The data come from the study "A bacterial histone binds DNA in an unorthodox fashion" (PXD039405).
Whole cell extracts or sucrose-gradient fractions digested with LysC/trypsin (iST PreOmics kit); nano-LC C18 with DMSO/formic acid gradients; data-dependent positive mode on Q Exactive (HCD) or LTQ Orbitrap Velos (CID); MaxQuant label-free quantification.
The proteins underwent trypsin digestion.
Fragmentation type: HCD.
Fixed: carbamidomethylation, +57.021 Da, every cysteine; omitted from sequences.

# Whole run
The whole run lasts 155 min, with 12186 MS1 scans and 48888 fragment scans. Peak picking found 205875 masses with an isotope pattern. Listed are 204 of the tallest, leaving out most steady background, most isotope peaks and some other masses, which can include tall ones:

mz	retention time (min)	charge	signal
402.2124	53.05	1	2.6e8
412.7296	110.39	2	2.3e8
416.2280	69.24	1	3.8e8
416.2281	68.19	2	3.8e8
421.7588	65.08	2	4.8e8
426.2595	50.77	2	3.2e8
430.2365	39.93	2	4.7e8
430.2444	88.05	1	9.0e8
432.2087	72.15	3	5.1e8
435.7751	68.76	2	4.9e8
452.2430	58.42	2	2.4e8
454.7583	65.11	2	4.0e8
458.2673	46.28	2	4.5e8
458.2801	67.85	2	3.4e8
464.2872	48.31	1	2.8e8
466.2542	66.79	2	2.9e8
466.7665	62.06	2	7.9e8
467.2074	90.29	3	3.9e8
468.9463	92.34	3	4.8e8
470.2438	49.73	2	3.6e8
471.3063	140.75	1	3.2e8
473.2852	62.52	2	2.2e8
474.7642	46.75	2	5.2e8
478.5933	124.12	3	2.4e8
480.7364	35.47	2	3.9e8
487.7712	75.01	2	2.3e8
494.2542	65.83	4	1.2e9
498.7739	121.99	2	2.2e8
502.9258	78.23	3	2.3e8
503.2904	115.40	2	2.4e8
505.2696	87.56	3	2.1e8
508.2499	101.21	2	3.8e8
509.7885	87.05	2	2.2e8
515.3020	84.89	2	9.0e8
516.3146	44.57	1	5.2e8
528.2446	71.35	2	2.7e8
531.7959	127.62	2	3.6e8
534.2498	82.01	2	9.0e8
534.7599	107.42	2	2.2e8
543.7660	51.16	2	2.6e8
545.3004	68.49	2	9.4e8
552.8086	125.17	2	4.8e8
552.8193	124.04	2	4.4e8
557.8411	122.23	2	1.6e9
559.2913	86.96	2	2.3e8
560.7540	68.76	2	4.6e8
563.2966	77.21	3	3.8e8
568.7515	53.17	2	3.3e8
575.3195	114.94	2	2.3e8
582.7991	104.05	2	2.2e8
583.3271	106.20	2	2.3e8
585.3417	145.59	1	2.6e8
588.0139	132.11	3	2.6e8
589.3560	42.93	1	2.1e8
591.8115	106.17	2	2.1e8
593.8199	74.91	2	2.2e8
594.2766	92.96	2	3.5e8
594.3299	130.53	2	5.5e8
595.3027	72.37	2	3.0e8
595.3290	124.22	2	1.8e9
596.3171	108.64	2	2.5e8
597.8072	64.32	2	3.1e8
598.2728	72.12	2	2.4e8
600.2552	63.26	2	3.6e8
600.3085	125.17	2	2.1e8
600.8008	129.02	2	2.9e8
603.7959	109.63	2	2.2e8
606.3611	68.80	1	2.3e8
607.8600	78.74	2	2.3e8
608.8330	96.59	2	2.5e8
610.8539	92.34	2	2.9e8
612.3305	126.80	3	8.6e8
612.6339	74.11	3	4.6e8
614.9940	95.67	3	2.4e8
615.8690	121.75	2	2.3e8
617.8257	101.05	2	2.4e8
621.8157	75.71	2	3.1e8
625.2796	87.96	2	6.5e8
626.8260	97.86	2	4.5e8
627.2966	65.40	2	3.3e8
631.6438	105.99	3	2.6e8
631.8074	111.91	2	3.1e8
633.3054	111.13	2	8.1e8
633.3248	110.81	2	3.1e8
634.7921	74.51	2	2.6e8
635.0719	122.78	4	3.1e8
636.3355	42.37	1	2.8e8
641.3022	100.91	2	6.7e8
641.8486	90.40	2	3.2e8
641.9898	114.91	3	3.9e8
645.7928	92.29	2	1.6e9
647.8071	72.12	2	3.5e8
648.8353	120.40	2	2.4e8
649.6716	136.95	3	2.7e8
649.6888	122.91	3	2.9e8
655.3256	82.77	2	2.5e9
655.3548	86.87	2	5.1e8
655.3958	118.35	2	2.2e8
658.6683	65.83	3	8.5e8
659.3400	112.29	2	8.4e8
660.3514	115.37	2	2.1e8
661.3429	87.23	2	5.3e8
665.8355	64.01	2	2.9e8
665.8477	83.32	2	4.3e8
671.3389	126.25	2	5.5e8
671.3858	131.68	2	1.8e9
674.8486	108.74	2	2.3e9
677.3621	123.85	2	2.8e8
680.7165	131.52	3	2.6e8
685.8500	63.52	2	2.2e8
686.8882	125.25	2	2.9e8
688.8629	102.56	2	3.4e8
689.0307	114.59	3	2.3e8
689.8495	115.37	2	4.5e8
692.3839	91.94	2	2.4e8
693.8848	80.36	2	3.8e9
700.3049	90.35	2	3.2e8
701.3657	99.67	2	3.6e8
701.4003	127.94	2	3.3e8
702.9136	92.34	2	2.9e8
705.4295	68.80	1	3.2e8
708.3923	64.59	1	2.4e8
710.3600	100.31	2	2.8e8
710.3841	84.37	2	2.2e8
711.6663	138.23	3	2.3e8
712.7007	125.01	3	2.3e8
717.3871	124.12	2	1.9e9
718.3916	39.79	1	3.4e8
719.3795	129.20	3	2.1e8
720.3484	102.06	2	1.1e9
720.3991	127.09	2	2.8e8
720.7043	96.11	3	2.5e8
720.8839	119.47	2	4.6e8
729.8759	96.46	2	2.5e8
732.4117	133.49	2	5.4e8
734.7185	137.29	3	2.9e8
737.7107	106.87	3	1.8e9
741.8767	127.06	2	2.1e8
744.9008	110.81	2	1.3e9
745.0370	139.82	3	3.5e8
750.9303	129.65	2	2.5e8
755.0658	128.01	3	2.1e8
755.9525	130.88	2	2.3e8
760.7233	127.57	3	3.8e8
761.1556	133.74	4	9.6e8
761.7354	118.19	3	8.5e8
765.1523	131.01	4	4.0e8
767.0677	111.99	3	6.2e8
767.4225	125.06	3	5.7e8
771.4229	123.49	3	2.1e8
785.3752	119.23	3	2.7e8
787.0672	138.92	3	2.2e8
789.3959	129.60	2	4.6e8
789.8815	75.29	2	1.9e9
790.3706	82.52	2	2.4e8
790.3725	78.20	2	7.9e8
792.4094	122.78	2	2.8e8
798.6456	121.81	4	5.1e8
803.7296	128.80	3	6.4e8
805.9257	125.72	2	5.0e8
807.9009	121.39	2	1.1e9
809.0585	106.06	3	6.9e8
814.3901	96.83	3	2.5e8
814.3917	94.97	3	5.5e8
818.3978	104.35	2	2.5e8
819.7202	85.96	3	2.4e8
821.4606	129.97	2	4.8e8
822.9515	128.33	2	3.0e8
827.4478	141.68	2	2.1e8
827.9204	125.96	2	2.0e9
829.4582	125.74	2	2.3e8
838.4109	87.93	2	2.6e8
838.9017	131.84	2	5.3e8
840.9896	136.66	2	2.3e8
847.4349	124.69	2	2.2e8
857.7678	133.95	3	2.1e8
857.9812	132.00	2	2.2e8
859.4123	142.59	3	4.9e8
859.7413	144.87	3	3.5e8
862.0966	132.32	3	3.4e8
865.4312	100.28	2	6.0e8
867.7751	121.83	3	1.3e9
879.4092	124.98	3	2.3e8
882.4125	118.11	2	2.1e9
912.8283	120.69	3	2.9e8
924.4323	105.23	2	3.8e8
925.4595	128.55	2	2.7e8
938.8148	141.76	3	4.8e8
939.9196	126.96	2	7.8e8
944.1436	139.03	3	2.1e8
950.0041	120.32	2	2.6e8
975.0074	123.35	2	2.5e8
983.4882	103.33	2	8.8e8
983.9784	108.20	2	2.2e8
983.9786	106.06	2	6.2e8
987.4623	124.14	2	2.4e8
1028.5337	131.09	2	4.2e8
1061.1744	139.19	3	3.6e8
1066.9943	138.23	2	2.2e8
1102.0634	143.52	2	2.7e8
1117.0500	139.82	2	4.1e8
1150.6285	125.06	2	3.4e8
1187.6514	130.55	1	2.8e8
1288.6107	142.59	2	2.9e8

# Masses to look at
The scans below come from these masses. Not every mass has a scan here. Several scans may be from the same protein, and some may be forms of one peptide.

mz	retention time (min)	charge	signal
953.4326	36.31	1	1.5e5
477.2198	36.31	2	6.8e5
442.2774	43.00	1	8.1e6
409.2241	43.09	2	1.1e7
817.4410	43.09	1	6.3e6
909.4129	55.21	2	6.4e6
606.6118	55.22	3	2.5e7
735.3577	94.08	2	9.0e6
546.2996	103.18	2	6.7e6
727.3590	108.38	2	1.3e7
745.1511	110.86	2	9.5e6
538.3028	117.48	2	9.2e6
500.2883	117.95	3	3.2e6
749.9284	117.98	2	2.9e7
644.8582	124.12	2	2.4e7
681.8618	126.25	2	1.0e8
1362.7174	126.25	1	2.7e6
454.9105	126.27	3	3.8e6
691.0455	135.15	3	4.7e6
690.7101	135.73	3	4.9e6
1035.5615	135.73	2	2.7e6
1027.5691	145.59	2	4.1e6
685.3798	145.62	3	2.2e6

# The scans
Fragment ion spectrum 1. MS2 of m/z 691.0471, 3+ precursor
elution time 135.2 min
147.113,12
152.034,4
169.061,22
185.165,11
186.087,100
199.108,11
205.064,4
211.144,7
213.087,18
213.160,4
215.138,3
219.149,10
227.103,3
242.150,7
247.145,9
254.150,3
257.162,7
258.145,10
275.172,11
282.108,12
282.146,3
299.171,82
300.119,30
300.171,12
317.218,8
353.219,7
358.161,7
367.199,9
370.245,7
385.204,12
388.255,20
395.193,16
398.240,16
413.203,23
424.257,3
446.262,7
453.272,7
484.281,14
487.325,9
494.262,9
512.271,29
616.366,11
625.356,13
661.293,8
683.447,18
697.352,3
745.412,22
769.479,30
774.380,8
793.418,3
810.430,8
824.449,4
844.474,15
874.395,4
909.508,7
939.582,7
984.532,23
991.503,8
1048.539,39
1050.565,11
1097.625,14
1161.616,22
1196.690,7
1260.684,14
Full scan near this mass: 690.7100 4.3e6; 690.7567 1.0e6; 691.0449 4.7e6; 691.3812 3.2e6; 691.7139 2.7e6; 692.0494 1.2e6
Peaks accounted for: 147.11: y1 +K; 275.17: y2 +Q; 388.26: y3 +L; 487.33: y4 +V; 616.37: y5 +E; 745.41: y6 +E; 844.47: y7 +V; 991.50: y8 +M(ox); 1048.54: y9 +G; 1161.62: y10 +I; 1260.68: y11 +V; 186.09: b2 +GQ; 299.17: b3 +L; 398.24: b4 +V; 697.35: b7 +PDS; 810.43: b8 +I; 909.51: b9 +V; 257.16: y2-H2O; 258.15: y2-NH3; 370.25: y3-H2O; 300.17: y5-NH3++; 984.53: y9-CH4SO; 1097.63: y10-CH4SO; 1196.69: y11-CH4SO; 169.06: b2-NH3; 282.15: b3-NH3; 793.42: b8-NH3; 185.17: int(LV-CO); 205.06: int(GM(ox)); 213.09: int(PD); 213.16: int(LV); 242.15: int(QL); 282.11: int(PDS-H2O); 300.12: int(PDS); 358.16: int(VEE); 413.20: int(PDSI); 512.27: int(PDSIV); 625.36: int(PDSIVI)
Top hit: GQLVPDSIVIGM(ox)VEEVLQK as its M+1 isotope (almost certain)
Protein: Adenylate kinase (adk, P61115)

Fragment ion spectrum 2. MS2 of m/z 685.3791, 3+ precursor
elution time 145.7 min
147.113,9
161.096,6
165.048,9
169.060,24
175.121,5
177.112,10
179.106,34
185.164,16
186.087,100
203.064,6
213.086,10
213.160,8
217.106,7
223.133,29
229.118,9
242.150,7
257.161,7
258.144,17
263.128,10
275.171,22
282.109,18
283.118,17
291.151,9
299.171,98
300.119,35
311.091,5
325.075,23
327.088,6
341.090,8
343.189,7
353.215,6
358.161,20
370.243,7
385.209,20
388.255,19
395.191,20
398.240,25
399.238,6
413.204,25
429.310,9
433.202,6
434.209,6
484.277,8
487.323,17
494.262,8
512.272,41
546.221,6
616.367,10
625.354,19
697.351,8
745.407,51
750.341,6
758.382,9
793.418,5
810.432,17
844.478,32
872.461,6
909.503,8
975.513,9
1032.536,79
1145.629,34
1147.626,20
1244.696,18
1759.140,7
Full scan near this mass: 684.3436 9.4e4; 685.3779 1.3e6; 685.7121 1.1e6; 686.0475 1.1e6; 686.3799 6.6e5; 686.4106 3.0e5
Peaks accounted for: 147.11: y1 +K; 275.17: y2 +Q; 388.26: y3 +L; 487.32: y4 +V; 616.37: y5 +E; 745.41: y6 +E; 844.48: y7 +V; 975.51: y8 +M; 1032.54: y9 +G; 1145.63: y10 +I; 1244.70: y11 +V; 186.09: b2 +GQ; 299.17: b3 +L; 398.24: b4 +V; 697.35: b7 +PDS; 810.43: b8 +I; 909.50: b9 +V; 257.16: y2-H2O; 258.14: y2-NH3; 370.24: y3-H2O; 169.06: b2-NH3; 185.16: int(LV-CO); 203.06: int(DS); 213.09: int(PD); 213.16: int(LV); 229.12: int(VE); 242.15: int(QL); 282.11: int(PDS-H2O); 300.12: int(PDS); 358.16: int(VEE); 413.20: int(PDSI); 512.27: int(PDSIV); 625.35: int(PDSIVI)
Top hit: GQLVPDSIVIGMVEEVLQK (almost certain)
Protein: Adenylate kinase (adk, P61115)

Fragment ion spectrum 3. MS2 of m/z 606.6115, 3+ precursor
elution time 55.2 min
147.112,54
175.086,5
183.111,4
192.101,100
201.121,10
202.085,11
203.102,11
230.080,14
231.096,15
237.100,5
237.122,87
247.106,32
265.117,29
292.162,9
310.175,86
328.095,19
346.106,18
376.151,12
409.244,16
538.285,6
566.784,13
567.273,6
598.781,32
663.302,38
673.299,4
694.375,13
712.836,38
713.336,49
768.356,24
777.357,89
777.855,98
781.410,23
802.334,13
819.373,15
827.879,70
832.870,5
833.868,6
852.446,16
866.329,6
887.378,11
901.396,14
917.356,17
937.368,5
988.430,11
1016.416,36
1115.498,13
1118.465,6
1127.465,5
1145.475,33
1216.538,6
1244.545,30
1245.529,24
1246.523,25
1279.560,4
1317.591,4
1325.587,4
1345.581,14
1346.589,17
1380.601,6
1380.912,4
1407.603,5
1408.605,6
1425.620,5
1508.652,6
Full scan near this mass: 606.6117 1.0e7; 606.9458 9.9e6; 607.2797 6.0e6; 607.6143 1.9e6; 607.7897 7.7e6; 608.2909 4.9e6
Peaks accounted for: 147.11: y1 +K; 310.18: y2 +Y; 409.24: y3 +V; 538.29: y4 +E; 1325.59: y11; 663.30: y11++; 712.84: y12++ +V; 777.36: y13++ +E; 827.88: y14++ +T; 265.12: b2 +YT; 1508.65: b13; 292.16: y2-H2O; 768.36: y13-H2O++; 819.37: y14-NH3++; 247.11: b2-H2O; 376.15: b3-H2O; 237.12: a2; 203.10: int(TE-CO); 231.10: int(TE); 713.34: y12++ iso1; 777.86: y13++ iso1
Top hit: YTEVDGNRDTEEVYK (almost certain)
Protein: Adenylate kinase (adk, P61115)

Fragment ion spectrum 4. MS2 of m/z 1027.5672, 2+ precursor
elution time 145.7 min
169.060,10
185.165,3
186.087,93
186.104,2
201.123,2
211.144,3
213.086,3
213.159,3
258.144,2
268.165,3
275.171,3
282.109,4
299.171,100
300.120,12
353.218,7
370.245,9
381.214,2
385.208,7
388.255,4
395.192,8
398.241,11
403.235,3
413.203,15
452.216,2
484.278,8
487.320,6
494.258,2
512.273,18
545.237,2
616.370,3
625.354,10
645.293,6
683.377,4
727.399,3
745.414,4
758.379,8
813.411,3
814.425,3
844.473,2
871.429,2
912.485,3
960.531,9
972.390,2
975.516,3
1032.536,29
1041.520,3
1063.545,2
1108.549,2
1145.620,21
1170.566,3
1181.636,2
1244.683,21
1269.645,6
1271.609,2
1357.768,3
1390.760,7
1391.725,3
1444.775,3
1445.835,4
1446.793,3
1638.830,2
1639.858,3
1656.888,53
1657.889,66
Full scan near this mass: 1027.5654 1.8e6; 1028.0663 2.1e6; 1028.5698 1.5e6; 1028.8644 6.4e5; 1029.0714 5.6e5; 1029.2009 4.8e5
Same neutral mass as scan 2, in a different charge state and at about the same time. Shared peaks include scan 2's y4, y5, y6, y7, y8, y9, y10 and y11.
Peaks accounted for: 275.17: y2 +QK; 388.26: y3 +L; 487.32: y4 +V; 616.37: y5 +E; 745.41: y6 +E; 844.47: y7 +V; 975.52: y8 +M; 1032.54: y9 +G; 1145.62: y10 +I; 1244.68: y11 +V; 1357.77: y12 +I; 1656.89: y15 +PDS; 186.09: b2 +GQ; 299.17: b3 +L; 398.24: b4 +V; 258.14: y2-NH3; 370.25: y3-H2O; 727.40: y6-H2O; 1639.86: y15-NH3; 169.06: b2-NH3; 381.21: b4-NH3; 185.17: int(LV-CO); 201.12: int(SI); 213.09: int(PD); 213.16: int(LV); 282.11: int(PDS-H2O); 300.12: int(PDS); 413.20: int(PDSI); 512.27: int(PDSIV); 625.35: int(PDSIVI); 1657.89: y15 iso1
Top hit: GQLVPDSIVIGMVEEVLQK (almost certain)
Protein: Adenylate kinase (adk, P61115)

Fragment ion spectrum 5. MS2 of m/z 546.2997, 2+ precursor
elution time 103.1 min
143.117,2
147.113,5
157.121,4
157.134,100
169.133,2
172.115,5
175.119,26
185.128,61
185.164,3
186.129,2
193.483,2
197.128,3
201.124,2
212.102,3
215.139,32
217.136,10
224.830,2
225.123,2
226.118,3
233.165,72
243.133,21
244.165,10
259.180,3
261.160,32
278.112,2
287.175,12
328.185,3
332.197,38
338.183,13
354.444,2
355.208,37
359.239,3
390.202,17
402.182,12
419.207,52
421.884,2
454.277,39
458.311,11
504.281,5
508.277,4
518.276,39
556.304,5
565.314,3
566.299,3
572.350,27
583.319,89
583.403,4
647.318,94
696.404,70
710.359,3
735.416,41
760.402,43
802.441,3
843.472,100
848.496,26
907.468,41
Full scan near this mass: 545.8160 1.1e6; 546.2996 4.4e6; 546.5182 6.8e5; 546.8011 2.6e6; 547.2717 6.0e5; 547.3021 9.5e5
Peaks accounted for: 175.12: y1 +R; 419.21: y3 +PM(ox); 518.28: y4 +V; 647.32: y5 +E; 760.40: y6 +L; 907.47: y7 +F; 185.13: b2 +AI; 332.20: b3 +F; 355.21: y3-CH4SO; 402.18: y3-NH3; 454.28: y4-CH4SO; 583.32: y5-CH4SO; 696.40: y6-CH4SO; 843.47: y7-CH4SO; 157.13: a2; 169.13: int(VP-CO); 197.13: int(VP); 233.17: int(IF-CO); 261.16: int(IF); 390.20: int(FLE); 186.13: b2 iso1
Top hit: AIFLEVPM(ox)R (almost certain)
Protein: Adenylate kinase (adk, P61115)
Likely also present: ELLYNVAIR, 2+, precursor 545.82. Ions: 243.13: b2; 359.24: y3; 458.31: y4; 572.35: y5; 735.42: y6; 848.50: y7

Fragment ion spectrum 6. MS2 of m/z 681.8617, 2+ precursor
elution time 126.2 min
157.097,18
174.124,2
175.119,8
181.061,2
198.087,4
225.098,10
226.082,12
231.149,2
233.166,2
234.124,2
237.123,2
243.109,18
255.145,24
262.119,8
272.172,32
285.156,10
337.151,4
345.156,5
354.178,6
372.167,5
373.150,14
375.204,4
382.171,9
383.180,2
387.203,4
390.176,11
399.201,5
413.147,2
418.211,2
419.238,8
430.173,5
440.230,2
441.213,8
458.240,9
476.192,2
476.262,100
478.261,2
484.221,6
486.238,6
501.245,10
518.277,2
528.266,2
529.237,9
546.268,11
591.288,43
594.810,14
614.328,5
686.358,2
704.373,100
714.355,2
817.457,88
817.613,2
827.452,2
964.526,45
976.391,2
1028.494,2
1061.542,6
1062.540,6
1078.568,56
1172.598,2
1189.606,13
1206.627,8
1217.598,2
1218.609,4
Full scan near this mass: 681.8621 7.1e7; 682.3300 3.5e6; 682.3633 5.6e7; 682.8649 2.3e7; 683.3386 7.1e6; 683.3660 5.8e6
Peaks accounted for: 175.12: y1 +R; 272.17: y2 +P; 419.24: y3 +F; 476.26: y4 +G; 591.29: y5 +D; 704.37: y6 +L; 817.46: y7 +I; 964.53: y8 +F; 1078.57: y9 +N; 1206.63: y10 +Q; 157.10: b2 +GV; 285.16: b3 +Q; 399.20: b4 +N; 546.27: b5 +F; 255.15: y2-NH3; 686.36: y6-H2O; 1061.54: y9-NH3; 1189.61: y10-NH3; 594.81: y10-H2O++; 382.17: b4-NH3; 529.24: b5-NH3; 234.12: int(NF-CO); 243.11: int(QN); 262.12: int(NF); 375.20: int(NFI); 390.18: int(QNF); 1062.54: y9-NH3 iso1
Top hit: GVQNFILDGFPR (almost certain)
Protein: Adenylate kinase (adk, P61115)

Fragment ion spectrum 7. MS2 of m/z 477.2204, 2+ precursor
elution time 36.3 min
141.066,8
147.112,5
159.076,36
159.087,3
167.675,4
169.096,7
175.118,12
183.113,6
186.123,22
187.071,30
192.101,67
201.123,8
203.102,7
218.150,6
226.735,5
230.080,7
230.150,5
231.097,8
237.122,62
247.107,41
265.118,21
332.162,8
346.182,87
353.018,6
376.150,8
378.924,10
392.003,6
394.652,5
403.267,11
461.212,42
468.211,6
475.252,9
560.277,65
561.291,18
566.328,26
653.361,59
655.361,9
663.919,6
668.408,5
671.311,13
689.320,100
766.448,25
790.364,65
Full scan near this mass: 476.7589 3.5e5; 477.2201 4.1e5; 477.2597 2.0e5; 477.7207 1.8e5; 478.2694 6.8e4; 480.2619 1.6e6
Peaks accounted for: 175.12: y1 +R; 346.18: y3 +GN; 461.21: y4 +D; 560.28: y5 +V; 689.32: y6 +E; 790.36: y7 +T; 265.12: b2 +YT; 671.31: y6-H2O; 247.11: b2-H2O; 376.15: b3-H2O; 237.12: a2; 468.21: p-H2O++; 203.10: int(TE-CO); 231.10: int(TE)
Top hit: YTEVDGNR (almost certain)
Protein: Adenylate kinase (adk, P61115)

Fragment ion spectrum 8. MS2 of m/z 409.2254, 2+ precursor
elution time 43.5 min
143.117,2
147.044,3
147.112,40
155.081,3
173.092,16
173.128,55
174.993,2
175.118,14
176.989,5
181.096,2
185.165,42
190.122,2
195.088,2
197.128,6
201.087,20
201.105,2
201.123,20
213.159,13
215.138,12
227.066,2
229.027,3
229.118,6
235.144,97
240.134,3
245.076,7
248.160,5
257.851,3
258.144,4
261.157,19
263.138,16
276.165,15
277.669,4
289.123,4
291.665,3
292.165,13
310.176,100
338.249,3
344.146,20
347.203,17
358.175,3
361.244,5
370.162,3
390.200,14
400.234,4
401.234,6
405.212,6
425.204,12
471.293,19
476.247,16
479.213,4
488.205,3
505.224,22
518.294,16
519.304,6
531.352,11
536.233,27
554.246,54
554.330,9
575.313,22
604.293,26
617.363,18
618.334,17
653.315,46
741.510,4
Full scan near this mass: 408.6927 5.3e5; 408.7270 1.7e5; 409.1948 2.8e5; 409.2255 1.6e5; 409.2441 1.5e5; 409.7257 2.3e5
Peaks accounted for: 175.12: y1 +R; 276.17: y2 +T; 405.21: y3 +E; 518.29: y4 +I; 617.36: y5 +V; 201.09: b2 +AE; 173.09: a2
Top hit: AEVIETR (highly likely)
Protein: Adenylate kinase (adk, P61115)

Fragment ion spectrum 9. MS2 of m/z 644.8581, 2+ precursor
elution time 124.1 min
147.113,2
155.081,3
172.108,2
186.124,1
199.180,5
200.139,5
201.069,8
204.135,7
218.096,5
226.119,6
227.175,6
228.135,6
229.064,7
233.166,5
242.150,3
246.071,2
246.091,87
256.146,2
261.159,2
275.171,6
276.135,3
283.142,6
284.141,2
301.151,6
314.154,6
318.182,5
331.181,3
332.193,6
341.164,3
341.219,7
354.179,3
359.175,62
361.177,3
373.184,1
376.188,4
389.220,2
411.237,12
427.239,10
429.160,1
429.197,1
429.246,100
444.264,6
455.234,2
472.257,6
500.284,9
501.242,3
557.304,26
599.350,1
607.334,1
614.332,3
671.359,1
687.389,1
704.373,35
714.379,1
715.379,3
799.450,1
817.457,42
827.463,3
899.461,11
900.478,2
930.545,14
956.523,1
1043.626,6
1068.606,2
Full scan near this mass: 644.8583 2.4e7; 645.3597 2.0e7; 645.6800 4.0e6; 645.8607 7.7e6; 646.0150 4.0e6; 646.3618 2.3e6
Peaks accounted for: 147.11: y1 +K; 204.14: y2 +G; 275.17: y3 +A; 332.19: y4 +G; 429.25: y5 +P; 500.28: y6 +A; 557.30: y7 +G; 704.37: y8 +F; 817.46: y9 +L; 930.55: y10 +I; 1043.63: y11 +L; 246.09: b2 +MN; 359.18: b3 +L; 472.26: b4 +I; 186.12: y2-H2O; 229.06: b2-NH3; 341.16: b3-H2O; 455.23: b4-NH3; 715.38: b6-NH3; 218.10: a2; 331.18: a3; 444.26: a4; 155.08: int(PG); 199.18: int(LI-CO); 200.14: int(NL-CO); 226.12: int(GAP); 227.18: int(LI); 228.14: int(NL); 233.17: int(LF-CO); 261.16: int(LF); 276.14: int(FGA); 283.14: int(GAPG); 318.18: int(LFG); 341.22: int(NLI); 373.18: int(FGAP); 389.22: int(LFGA)
Top hit: MNLILFGAPGAGK (almost certain)
Protein: Adenylate kinase (adk, P61115)

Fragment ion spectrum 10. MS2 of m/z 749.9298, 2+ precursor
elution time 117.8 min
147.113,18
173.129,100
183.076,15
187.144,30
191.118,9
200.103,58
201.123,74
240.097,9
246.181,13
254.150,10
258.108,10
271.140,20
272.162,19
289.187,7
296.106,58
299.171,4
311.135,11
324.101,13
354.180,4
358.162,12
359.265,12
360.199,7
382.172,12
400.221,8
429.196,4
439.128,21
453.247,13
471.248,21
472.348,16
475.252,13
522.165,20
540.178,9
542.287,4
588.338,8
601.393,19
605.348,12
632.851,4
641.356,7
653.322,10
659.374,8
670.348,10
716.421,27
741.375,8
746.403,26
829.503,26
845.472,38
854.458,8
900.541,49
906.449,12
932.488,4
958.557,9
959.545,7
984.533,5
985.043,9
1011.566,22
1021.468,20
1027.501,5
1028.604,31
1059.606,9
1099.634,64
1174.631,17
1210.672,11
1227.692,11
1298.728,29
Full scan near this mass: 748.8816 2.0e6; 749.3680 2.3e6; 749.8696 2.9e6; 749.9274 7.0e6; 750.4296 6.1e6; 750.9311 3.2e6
Peaks accounted for: 147.11: y1 +K; 246.18: y2 +V; 359.27: y3 +L; 472.35: y4 +L; 601.39: y5 +E; 716.42: y6 +D; 829.50: y7 +L; 900.54: y8 +A; 1028.60: y9 +Q; 1099.63: y10 +A; 1227.69: y11 +Q; 1298.73: y12 +A; 201.12: b2 +TV; 272.16: b3 +A; 400.22: b4 +Q; 670.35: b7 +AQA; 1027.50: b10 +LDE; 1011.57: y9-NH3; 1210.67: y11-NH3; 605.35: y11-H2O++; 641.36: y12-NH3++; 254.15: b3-H2O; 453.25: b5-H2O; 653.32: b7-NH3; 173.13: a2; 200.10: int(AQ); 271.14: int(AQA); 299.17: int(VAQ); 358.16: int(LDE); 429.20: int(ALDE); 471.25: int(LDEL)
Top hit: TVAQAQALDELLVK (almost certain)
Protein: Adenylate kinase (adk, P61115)

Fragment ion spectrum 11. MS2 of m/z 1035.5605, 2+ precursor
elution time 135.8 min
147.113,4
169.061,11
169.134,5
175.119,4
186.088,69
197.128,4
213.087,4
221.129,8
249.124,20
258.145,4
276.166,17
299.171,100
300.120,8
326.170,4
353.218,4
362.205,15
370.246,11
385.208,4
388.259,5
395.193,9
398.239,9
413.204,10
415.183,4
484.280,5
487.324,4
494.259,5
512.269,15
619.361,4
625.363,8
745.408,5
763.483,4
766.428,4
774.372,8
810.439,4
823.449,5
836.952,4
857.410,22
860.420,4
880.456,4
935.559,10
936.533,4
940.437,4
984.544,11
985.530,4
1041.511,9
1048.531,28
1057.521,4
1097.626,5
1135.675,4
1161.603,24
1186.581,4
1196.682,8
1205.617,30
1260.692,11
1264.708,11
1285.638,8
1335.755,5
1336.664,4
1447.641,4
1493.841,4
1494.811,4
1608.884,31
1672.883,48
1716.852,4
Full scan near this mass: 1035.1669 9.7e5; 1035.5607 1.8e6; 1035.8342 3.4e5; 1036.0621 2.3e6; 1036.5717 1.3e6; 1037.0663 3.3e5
Against scan 4, this peptide measures about 15.99 Da heavier. Recurring here: that scan's b2, b3, b4, y3, y4 and y6. Moved by the same mass: scan 4's y9 to 1048.53, y11 to 1260.69, y15 to 1672.88.
Peaks accounted for: 147.11: y1 +K; 388.26: y3 +LQ; 487.32: y4 +V; 745.41: y6 +EE; 1048.53: y9 +GM(ox)V; 1260.69: y11 +VI; 1672.88: y15; 836.95: y15++; 186.09: b2 +GQ; 299.17: b3 +L; 398.24: b4 +V; 810.44: b8; 258.15: y2-NH3; 370.25: y3-H2O; 1097.63: y10-CH4SO; 1196.68: y11-CH4SO; 1608.88: y15-CH4SO; 169.06: b2-NH3; 169.13: int(VP-CO); 197.13: int(VP); 213.09: int(PD); 300.12: int(PDS); 413.20: int(PDSI); 512.27: int(PDSIV)
Top hit: GQLVPDSIVIGM(ox)VEEVLQK (almost certain)
Protein: Adenylate kinase (adk, P61115)

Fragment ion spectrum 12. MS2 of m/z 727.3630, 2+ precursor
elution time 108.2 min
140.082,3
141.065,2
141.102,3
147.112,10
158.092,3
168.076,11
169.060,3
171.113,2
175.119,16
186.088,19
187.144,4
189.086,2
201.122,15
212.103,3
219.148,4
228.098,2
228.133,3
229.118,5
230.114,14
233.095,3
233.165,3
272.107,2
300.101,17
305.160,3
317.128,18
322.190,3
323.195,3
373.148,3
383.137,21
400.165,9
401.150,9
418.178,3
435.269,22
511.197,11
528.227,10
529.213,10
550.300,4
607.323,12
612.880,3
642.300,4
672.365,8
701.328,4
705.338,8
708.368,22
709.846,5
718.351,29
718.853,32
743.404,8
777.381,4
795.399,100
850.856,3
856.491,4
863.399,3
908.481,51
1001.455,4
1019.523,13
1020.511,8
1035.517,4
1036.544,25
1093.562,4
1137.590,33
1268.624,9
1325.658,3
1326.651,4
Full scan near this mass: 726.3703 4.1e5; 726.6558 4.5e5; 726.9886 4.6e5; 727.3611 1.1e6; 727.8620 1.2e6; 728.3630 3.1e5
Peaks accounted for: 175.12: y1 +R; 322.19: y2 +F; 435.27: y3 +L; 550.30: y4 +D; 607.32: y5 +G; 708.37: y6 +T; 795.40: y7 +S; 908.48: y8 +I; 1036.54: y9 +Q; 1137.59: y10 +T; 1268.62: y11 +M; 1325.66: y12 +G; 186.09: b2 +QG; 317.13: b3 +M; 418.18: b4 +T; 305.16: y2-NH3; 777.38: y7-H2O; 1019.52: y9-NH3; 168.08: b2-H2O; 169.06: b2-NH3; 300.10: b3-NH3; 400.17: b4-H2O; 401.15: b4-NH3; 528.23: b5-H2O; 529.21: b5-NH3; 642.30: b6-NH3; 158.09: a2; 718.35: p-H2O++; 718.85: p-NH3++; 189.09: int(ST); 201.12: int(IS); 212.10: int(TQ-H2O); 229.12: int(DL); 230.11: int(TQ); 233.10: int(MT); 1326.65: y12 iso1
Top hit: QGMTQISTGDLFR (highly likely)
Protein: Adenylate kinase (adk, P61115)

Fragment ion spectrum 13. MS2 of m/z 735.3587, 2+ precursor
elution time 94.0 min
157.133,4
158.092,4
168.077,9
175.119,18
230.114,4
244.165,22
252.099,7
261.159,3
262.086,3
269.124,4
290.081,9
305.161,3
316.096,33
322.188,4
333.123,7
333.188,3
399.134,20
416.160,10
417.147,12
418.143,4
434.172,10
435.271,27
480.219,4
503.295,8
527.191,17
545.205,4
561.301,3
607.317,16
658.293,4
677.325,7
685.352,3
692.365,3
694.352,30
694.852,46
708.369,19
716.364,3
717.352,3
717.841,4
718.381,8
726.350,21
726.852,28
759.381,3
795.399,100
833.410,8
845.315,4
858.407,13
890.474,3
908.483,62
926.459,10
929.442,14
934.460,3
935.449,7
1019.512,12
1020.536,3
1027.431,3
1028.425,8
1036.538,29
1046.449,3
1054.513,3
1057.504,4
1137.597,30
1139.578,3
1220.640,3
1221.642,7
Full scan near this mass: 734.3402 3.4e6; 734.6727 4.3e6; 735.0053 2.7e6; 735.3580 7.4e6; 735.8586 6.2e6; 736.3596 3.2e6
Against scan 12, the neutral mass is about 15.99 Da heavier. Shared peaks include scan 12's y2, y3, y5, y6, y7, y8, y9 and y10. Shifted by that mass: that scan's b3 to 333.12, b4 to 434.17.
Peaks accounted for: 175.12: y1 +R; 322.19: y2 +F; 435.27: y3 +L; 607.32: y5 +GD; 708.37: y6 +T; 795.40: y7 +S; 908.48: y8 +I; 1036.54: y9 +Q; 1137.60: y10 +T; 333.12: b3 +QGM(ox); 434.17: b4 +T; 305.16: y2-NH3; 890.47: y8-H2O; 1019.51: y9-NH3; 168.08: b2-H2O; 269.12: b3-CH4SO; 316.10: b3-NH3; 416.16: b4-H2O; 417.15: b4-NH3; 545.21: b5-NH3; 658.29: b6-NH3; 158.09: a2; 726.35: p-H2O++; 230.11: int(TQ); 261.16: int(LF); 726.85: p-H2O++ iso1
Top hit: QGM(ox)TQISTGDLFR (almost certain)
Protein: Adenylate kinase (adk, P61115)

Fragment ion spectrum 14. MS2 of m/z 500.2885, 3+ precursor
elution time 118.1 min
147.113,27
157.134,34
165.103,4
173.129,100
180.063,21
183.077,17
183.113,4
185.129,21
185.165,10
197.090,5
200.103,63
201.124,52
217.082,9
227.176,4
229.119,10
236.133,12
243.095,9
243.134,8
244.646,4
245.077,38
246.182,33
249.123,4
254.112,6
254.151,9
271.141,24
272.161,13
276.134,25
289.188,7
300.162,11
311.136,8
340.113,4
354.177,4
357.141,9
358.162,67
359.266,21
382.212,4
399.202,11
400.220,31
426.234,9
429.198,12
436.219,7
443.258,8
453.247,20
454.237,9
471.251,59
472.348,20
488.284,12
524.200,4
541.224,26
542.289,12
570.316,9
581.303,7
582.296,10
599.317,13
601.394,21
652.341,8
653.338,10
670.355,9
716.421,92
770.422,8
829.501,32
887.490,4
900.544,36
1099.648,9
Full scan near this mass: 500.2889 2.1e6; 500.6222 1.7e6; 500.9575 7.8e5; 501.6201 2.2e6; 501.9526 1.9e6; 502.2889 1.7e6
The same neutral mass as scan 10, at another charge and at about the same time. Recurring here: that scan's y2, y3, y4, y5, y6, y7, y8 and y10.
Peaks accounted for: 147.11: y1 +K; 246.18: y2 +V; 359.27: y3 +L; 472.35: y4 +L; 601.39: y5 +E; 716.42: y6 +D; 829.50: y7 +L; 900.54: y8 +A; 1099.65: y10 +AQ; 201.12: b2 +TV; 272.16: b3 +A; 400.22: b4 +Q; 599.32: b6 +AQ; 670.36: b7 +A; 183.11: b2-H2O; 254.15: b3-H2O; 382.21: b4-H2O; 453.25: b5-H2O; 581.30: b6-H2O; 582.30: b6-NH3; 652.34: b7-H2O; 173.13: a2; 157.13: int(AL-CO); 185.13: int(AL); 200.10: int(AQ); 217.08: int(DE-CO); 227.18: int(LL); 229.12: int(LD); 243.13: int(EL); 245.08: int(DE); 271.14: int(AQA); 358.16: int(LDE); 399.20: int(AQAQ); 429.20: int(ALDE)
Top hit: TVAQAQALDELLVK (almost certain)
Protein: Adenylate kinase (adk, P61115)

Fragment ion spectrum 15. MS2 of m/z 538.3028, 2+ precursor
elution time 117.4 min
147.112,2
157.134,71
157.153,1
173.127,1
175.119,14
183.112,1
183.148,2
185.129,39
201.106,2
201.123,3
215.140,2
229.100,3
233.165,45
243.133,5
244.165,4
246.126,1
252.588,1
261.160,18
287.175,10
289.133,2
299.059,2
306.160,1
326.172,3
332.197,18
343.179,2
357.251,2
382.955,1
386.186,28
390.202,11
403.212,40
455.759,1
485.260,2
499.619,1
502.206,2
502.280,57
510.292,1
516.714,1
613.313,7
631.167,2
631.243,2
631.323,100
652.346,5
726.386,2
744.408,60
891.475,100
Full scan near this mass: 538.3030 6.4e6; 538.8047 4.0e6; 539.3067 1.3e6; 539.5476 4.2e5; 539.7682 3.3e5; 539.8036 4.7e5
Compared with scan 5, this peptide measures about 15.99 Da lighter. Recurring here: scan 5's b2, b3 and y1. Shifted by that mass: scan 5's y3 to 403.21, y4 to 502.28, y5 to 631.32, y6 to 744.41, y7 to 891.48.
Peaks accounted for: 175.12: y1 +R; 306.16: y2 +M; 403.21: y3 +P; 502.28: y4 +V; 631.32: y5 +E; 744.41: y6 +L; 891.48: y7 +F; 185.13: b2 +AI; 332.20: b3 +F; 289.13: y2-NH3; 386.19: y3-NH3; 243.13: y4-NH3++; 613.31: y5-H2O; 157.13: a2; 201.11: int(PM-CO); 229.10: int(PM); 233.17: int(IF-CO); 261.16: int(IF); 326.17: int(EVP); 390.20: int(FLE)
Top hit: AIFLEVPMR (almost certain)
Protein: Adenylate kinase (adk, P61115)

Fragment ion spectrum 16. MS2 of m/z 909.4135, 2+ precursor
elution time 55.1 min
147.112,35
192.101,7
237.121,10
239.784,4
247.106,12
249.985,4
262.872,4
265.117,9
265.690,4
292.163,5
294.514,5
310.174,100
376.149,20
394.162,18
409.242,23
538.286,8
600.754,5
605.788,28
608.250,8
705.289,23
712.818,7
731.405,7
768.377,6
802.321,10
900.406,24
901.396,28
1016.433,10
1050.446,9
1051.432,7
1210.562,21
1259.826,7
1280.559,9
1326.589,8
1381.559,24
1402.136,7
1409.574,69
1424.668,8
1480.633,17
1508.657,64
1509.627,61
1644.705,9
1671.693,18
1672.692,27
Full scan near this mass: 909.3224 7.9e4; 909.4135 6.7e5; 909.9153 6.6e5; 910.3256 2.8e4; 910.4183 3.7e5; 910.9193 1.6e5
The same neutral mass as scan 3, at another charge and at about the same time. The peaks in common include that scan's b2, b13, y1, y2, y3 and y4.
Peaks accounted for: 147.11: y1 +K; 310.17: y2 +Y; 409.24: y3 +V; 538.29: y4 +E; 768.38: y6 +TE; 1210.56: y10; 605.79: y10++; 1424.67: y12 +VD; 265.12: b2 +YT; 394.16: b3 +E; 608.25: b5 +VD; 1050.45: b9; 1409.57: b12 +TEE; 705.29: b12++; 1508.66: b13 +V; 1671.69: b14 +Y; 292.16: y2-H2O; 247.11: b2-H2O; 376.15: b3-H2O; 237.12: a2; 900.41: p-H2O++; 1672.69: b14 iso1
Top hit: YTEVDGNRDTEEVYK (almost certain)
Protein: Adenylate kinase (adk, P61115)

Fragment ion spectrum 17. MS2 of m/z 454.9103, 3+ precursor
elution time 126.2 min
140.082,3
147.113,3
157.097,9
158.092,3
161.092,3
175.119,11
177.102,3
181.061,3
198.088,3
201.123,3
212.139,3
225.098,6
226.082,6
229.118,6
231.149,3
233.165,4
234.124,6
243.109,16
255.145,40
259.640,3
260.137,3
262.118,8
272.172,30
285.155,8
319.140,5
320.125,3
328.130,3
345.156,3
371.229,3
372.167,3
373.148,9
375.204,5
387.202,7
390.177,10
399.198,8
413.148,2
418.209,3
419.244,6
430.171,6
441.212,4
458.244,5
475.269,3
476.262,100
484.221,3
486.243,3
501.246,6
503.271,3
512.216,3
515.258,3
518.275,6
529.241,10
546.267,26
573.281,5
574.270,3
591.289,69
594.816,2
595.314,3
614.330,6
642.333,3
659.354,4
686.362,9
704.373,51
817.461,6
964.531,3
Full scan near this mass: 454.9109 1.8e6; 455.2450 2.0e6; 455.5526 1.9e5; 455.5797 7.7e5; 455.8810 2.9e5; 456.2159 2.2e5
The same neutral mass as scan 6, in a different charge state and at about the same time. Shared peaks include scan 6's y1, y2, y3, y4, y5, y6, y7 and y8.
Peaks accounted for: 175.12: y1 +R; 272.17: y2 +P; 419.24: y3 +F; 476.26: y4 +G; 591.29: y5 +D; 704.37: y6 +L; 817.46: y7 +I; 964.53: y8 +F; 157.10: b2 +GV; 285.16: b3 +Q; 399.20: b4 +N; 546.27: b5 +F; 659.35: b6 +I; 158.09: y1-NH3; 255.15: y2-NH3; 573.28: y5-H2O; 686.36: y6-H2O; 594.82: y10-H2O++; 529.24: b5-NH3; 518.28: a5; 201.12: int(LD-CO); 229.12: int(LD); 234.12: int(NF-CO); 243.11: int(QN); 262.12: int(NF); 320.13: int(DGF); 375.20: int(NFI); 390.18: int(QNF); 595.31: y10-H2O++ iso1
Top hit: GVQNFILDGFPR (almost certain)
Protein: Adenylate kinase (adk, P61115)

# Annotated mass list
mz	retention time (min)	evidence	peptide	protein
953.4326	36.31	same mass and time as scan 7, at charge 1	YTEVDGNR	adk
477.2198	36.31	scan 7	YTEVDGNR	adk
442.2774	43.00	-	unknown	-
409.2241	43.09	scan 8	AEVIETR	adk
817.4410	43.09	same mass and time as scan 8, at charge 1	AEVIETR	adk
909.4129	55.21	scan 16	YTEVDGNRDTEEVYK	adk
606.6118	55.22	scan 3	YTEVDGNRDTEEVYK	adk
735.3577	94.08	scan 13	QGM(ox)TQISTGDLFR	adk
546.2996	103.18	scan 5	AIFLEVPM(ox)R	adk
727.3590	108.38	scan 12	QGMTQISTGDLFR	adk
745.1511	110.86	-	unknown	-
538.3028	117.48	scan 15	AIFLEVPMR	adk
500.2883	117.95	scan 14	TVAQAQALDELLVK	adk
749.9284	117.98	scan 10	TVAQAQALDELLVK	adk
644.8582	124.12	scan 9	MNLILFGAPGAGK	adk
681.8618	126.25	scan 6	GVQNFILDGFPR	adk
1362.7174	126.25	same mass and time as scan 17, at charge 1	GVQNFILDGFPR	adk
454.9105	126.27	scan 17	GVQNFILDGFPR	adk
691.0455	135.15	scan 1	GQLVPDSIVIGM(ox)VEEVLQK as its M+1 isotope	adk
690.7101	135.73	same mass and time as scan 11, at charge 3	GQLVPDSIVIGM(ox)VEEVLQK	adk
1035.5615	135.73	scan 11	GQLVPDSIVIGM(ox)VEEVLQK	adk
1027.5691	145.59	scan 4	GQLVPDSIVIGMVEEVLQK	adk
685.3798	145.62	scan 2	GQLVPDSIVIGMVEEVLQK	adk

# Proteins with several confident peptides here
- Scans 1, 2, 3, 4, 5, 6, 7, 8, 9, 10, 11, 12, 13, 14, 15, 16 and 17: 9 peptides of Adenylate kinase (adk, P61115). These scans cover residues 1-13, 24-36, 56-100, 108-116, 163-169 and 190-204 of its 211 residues.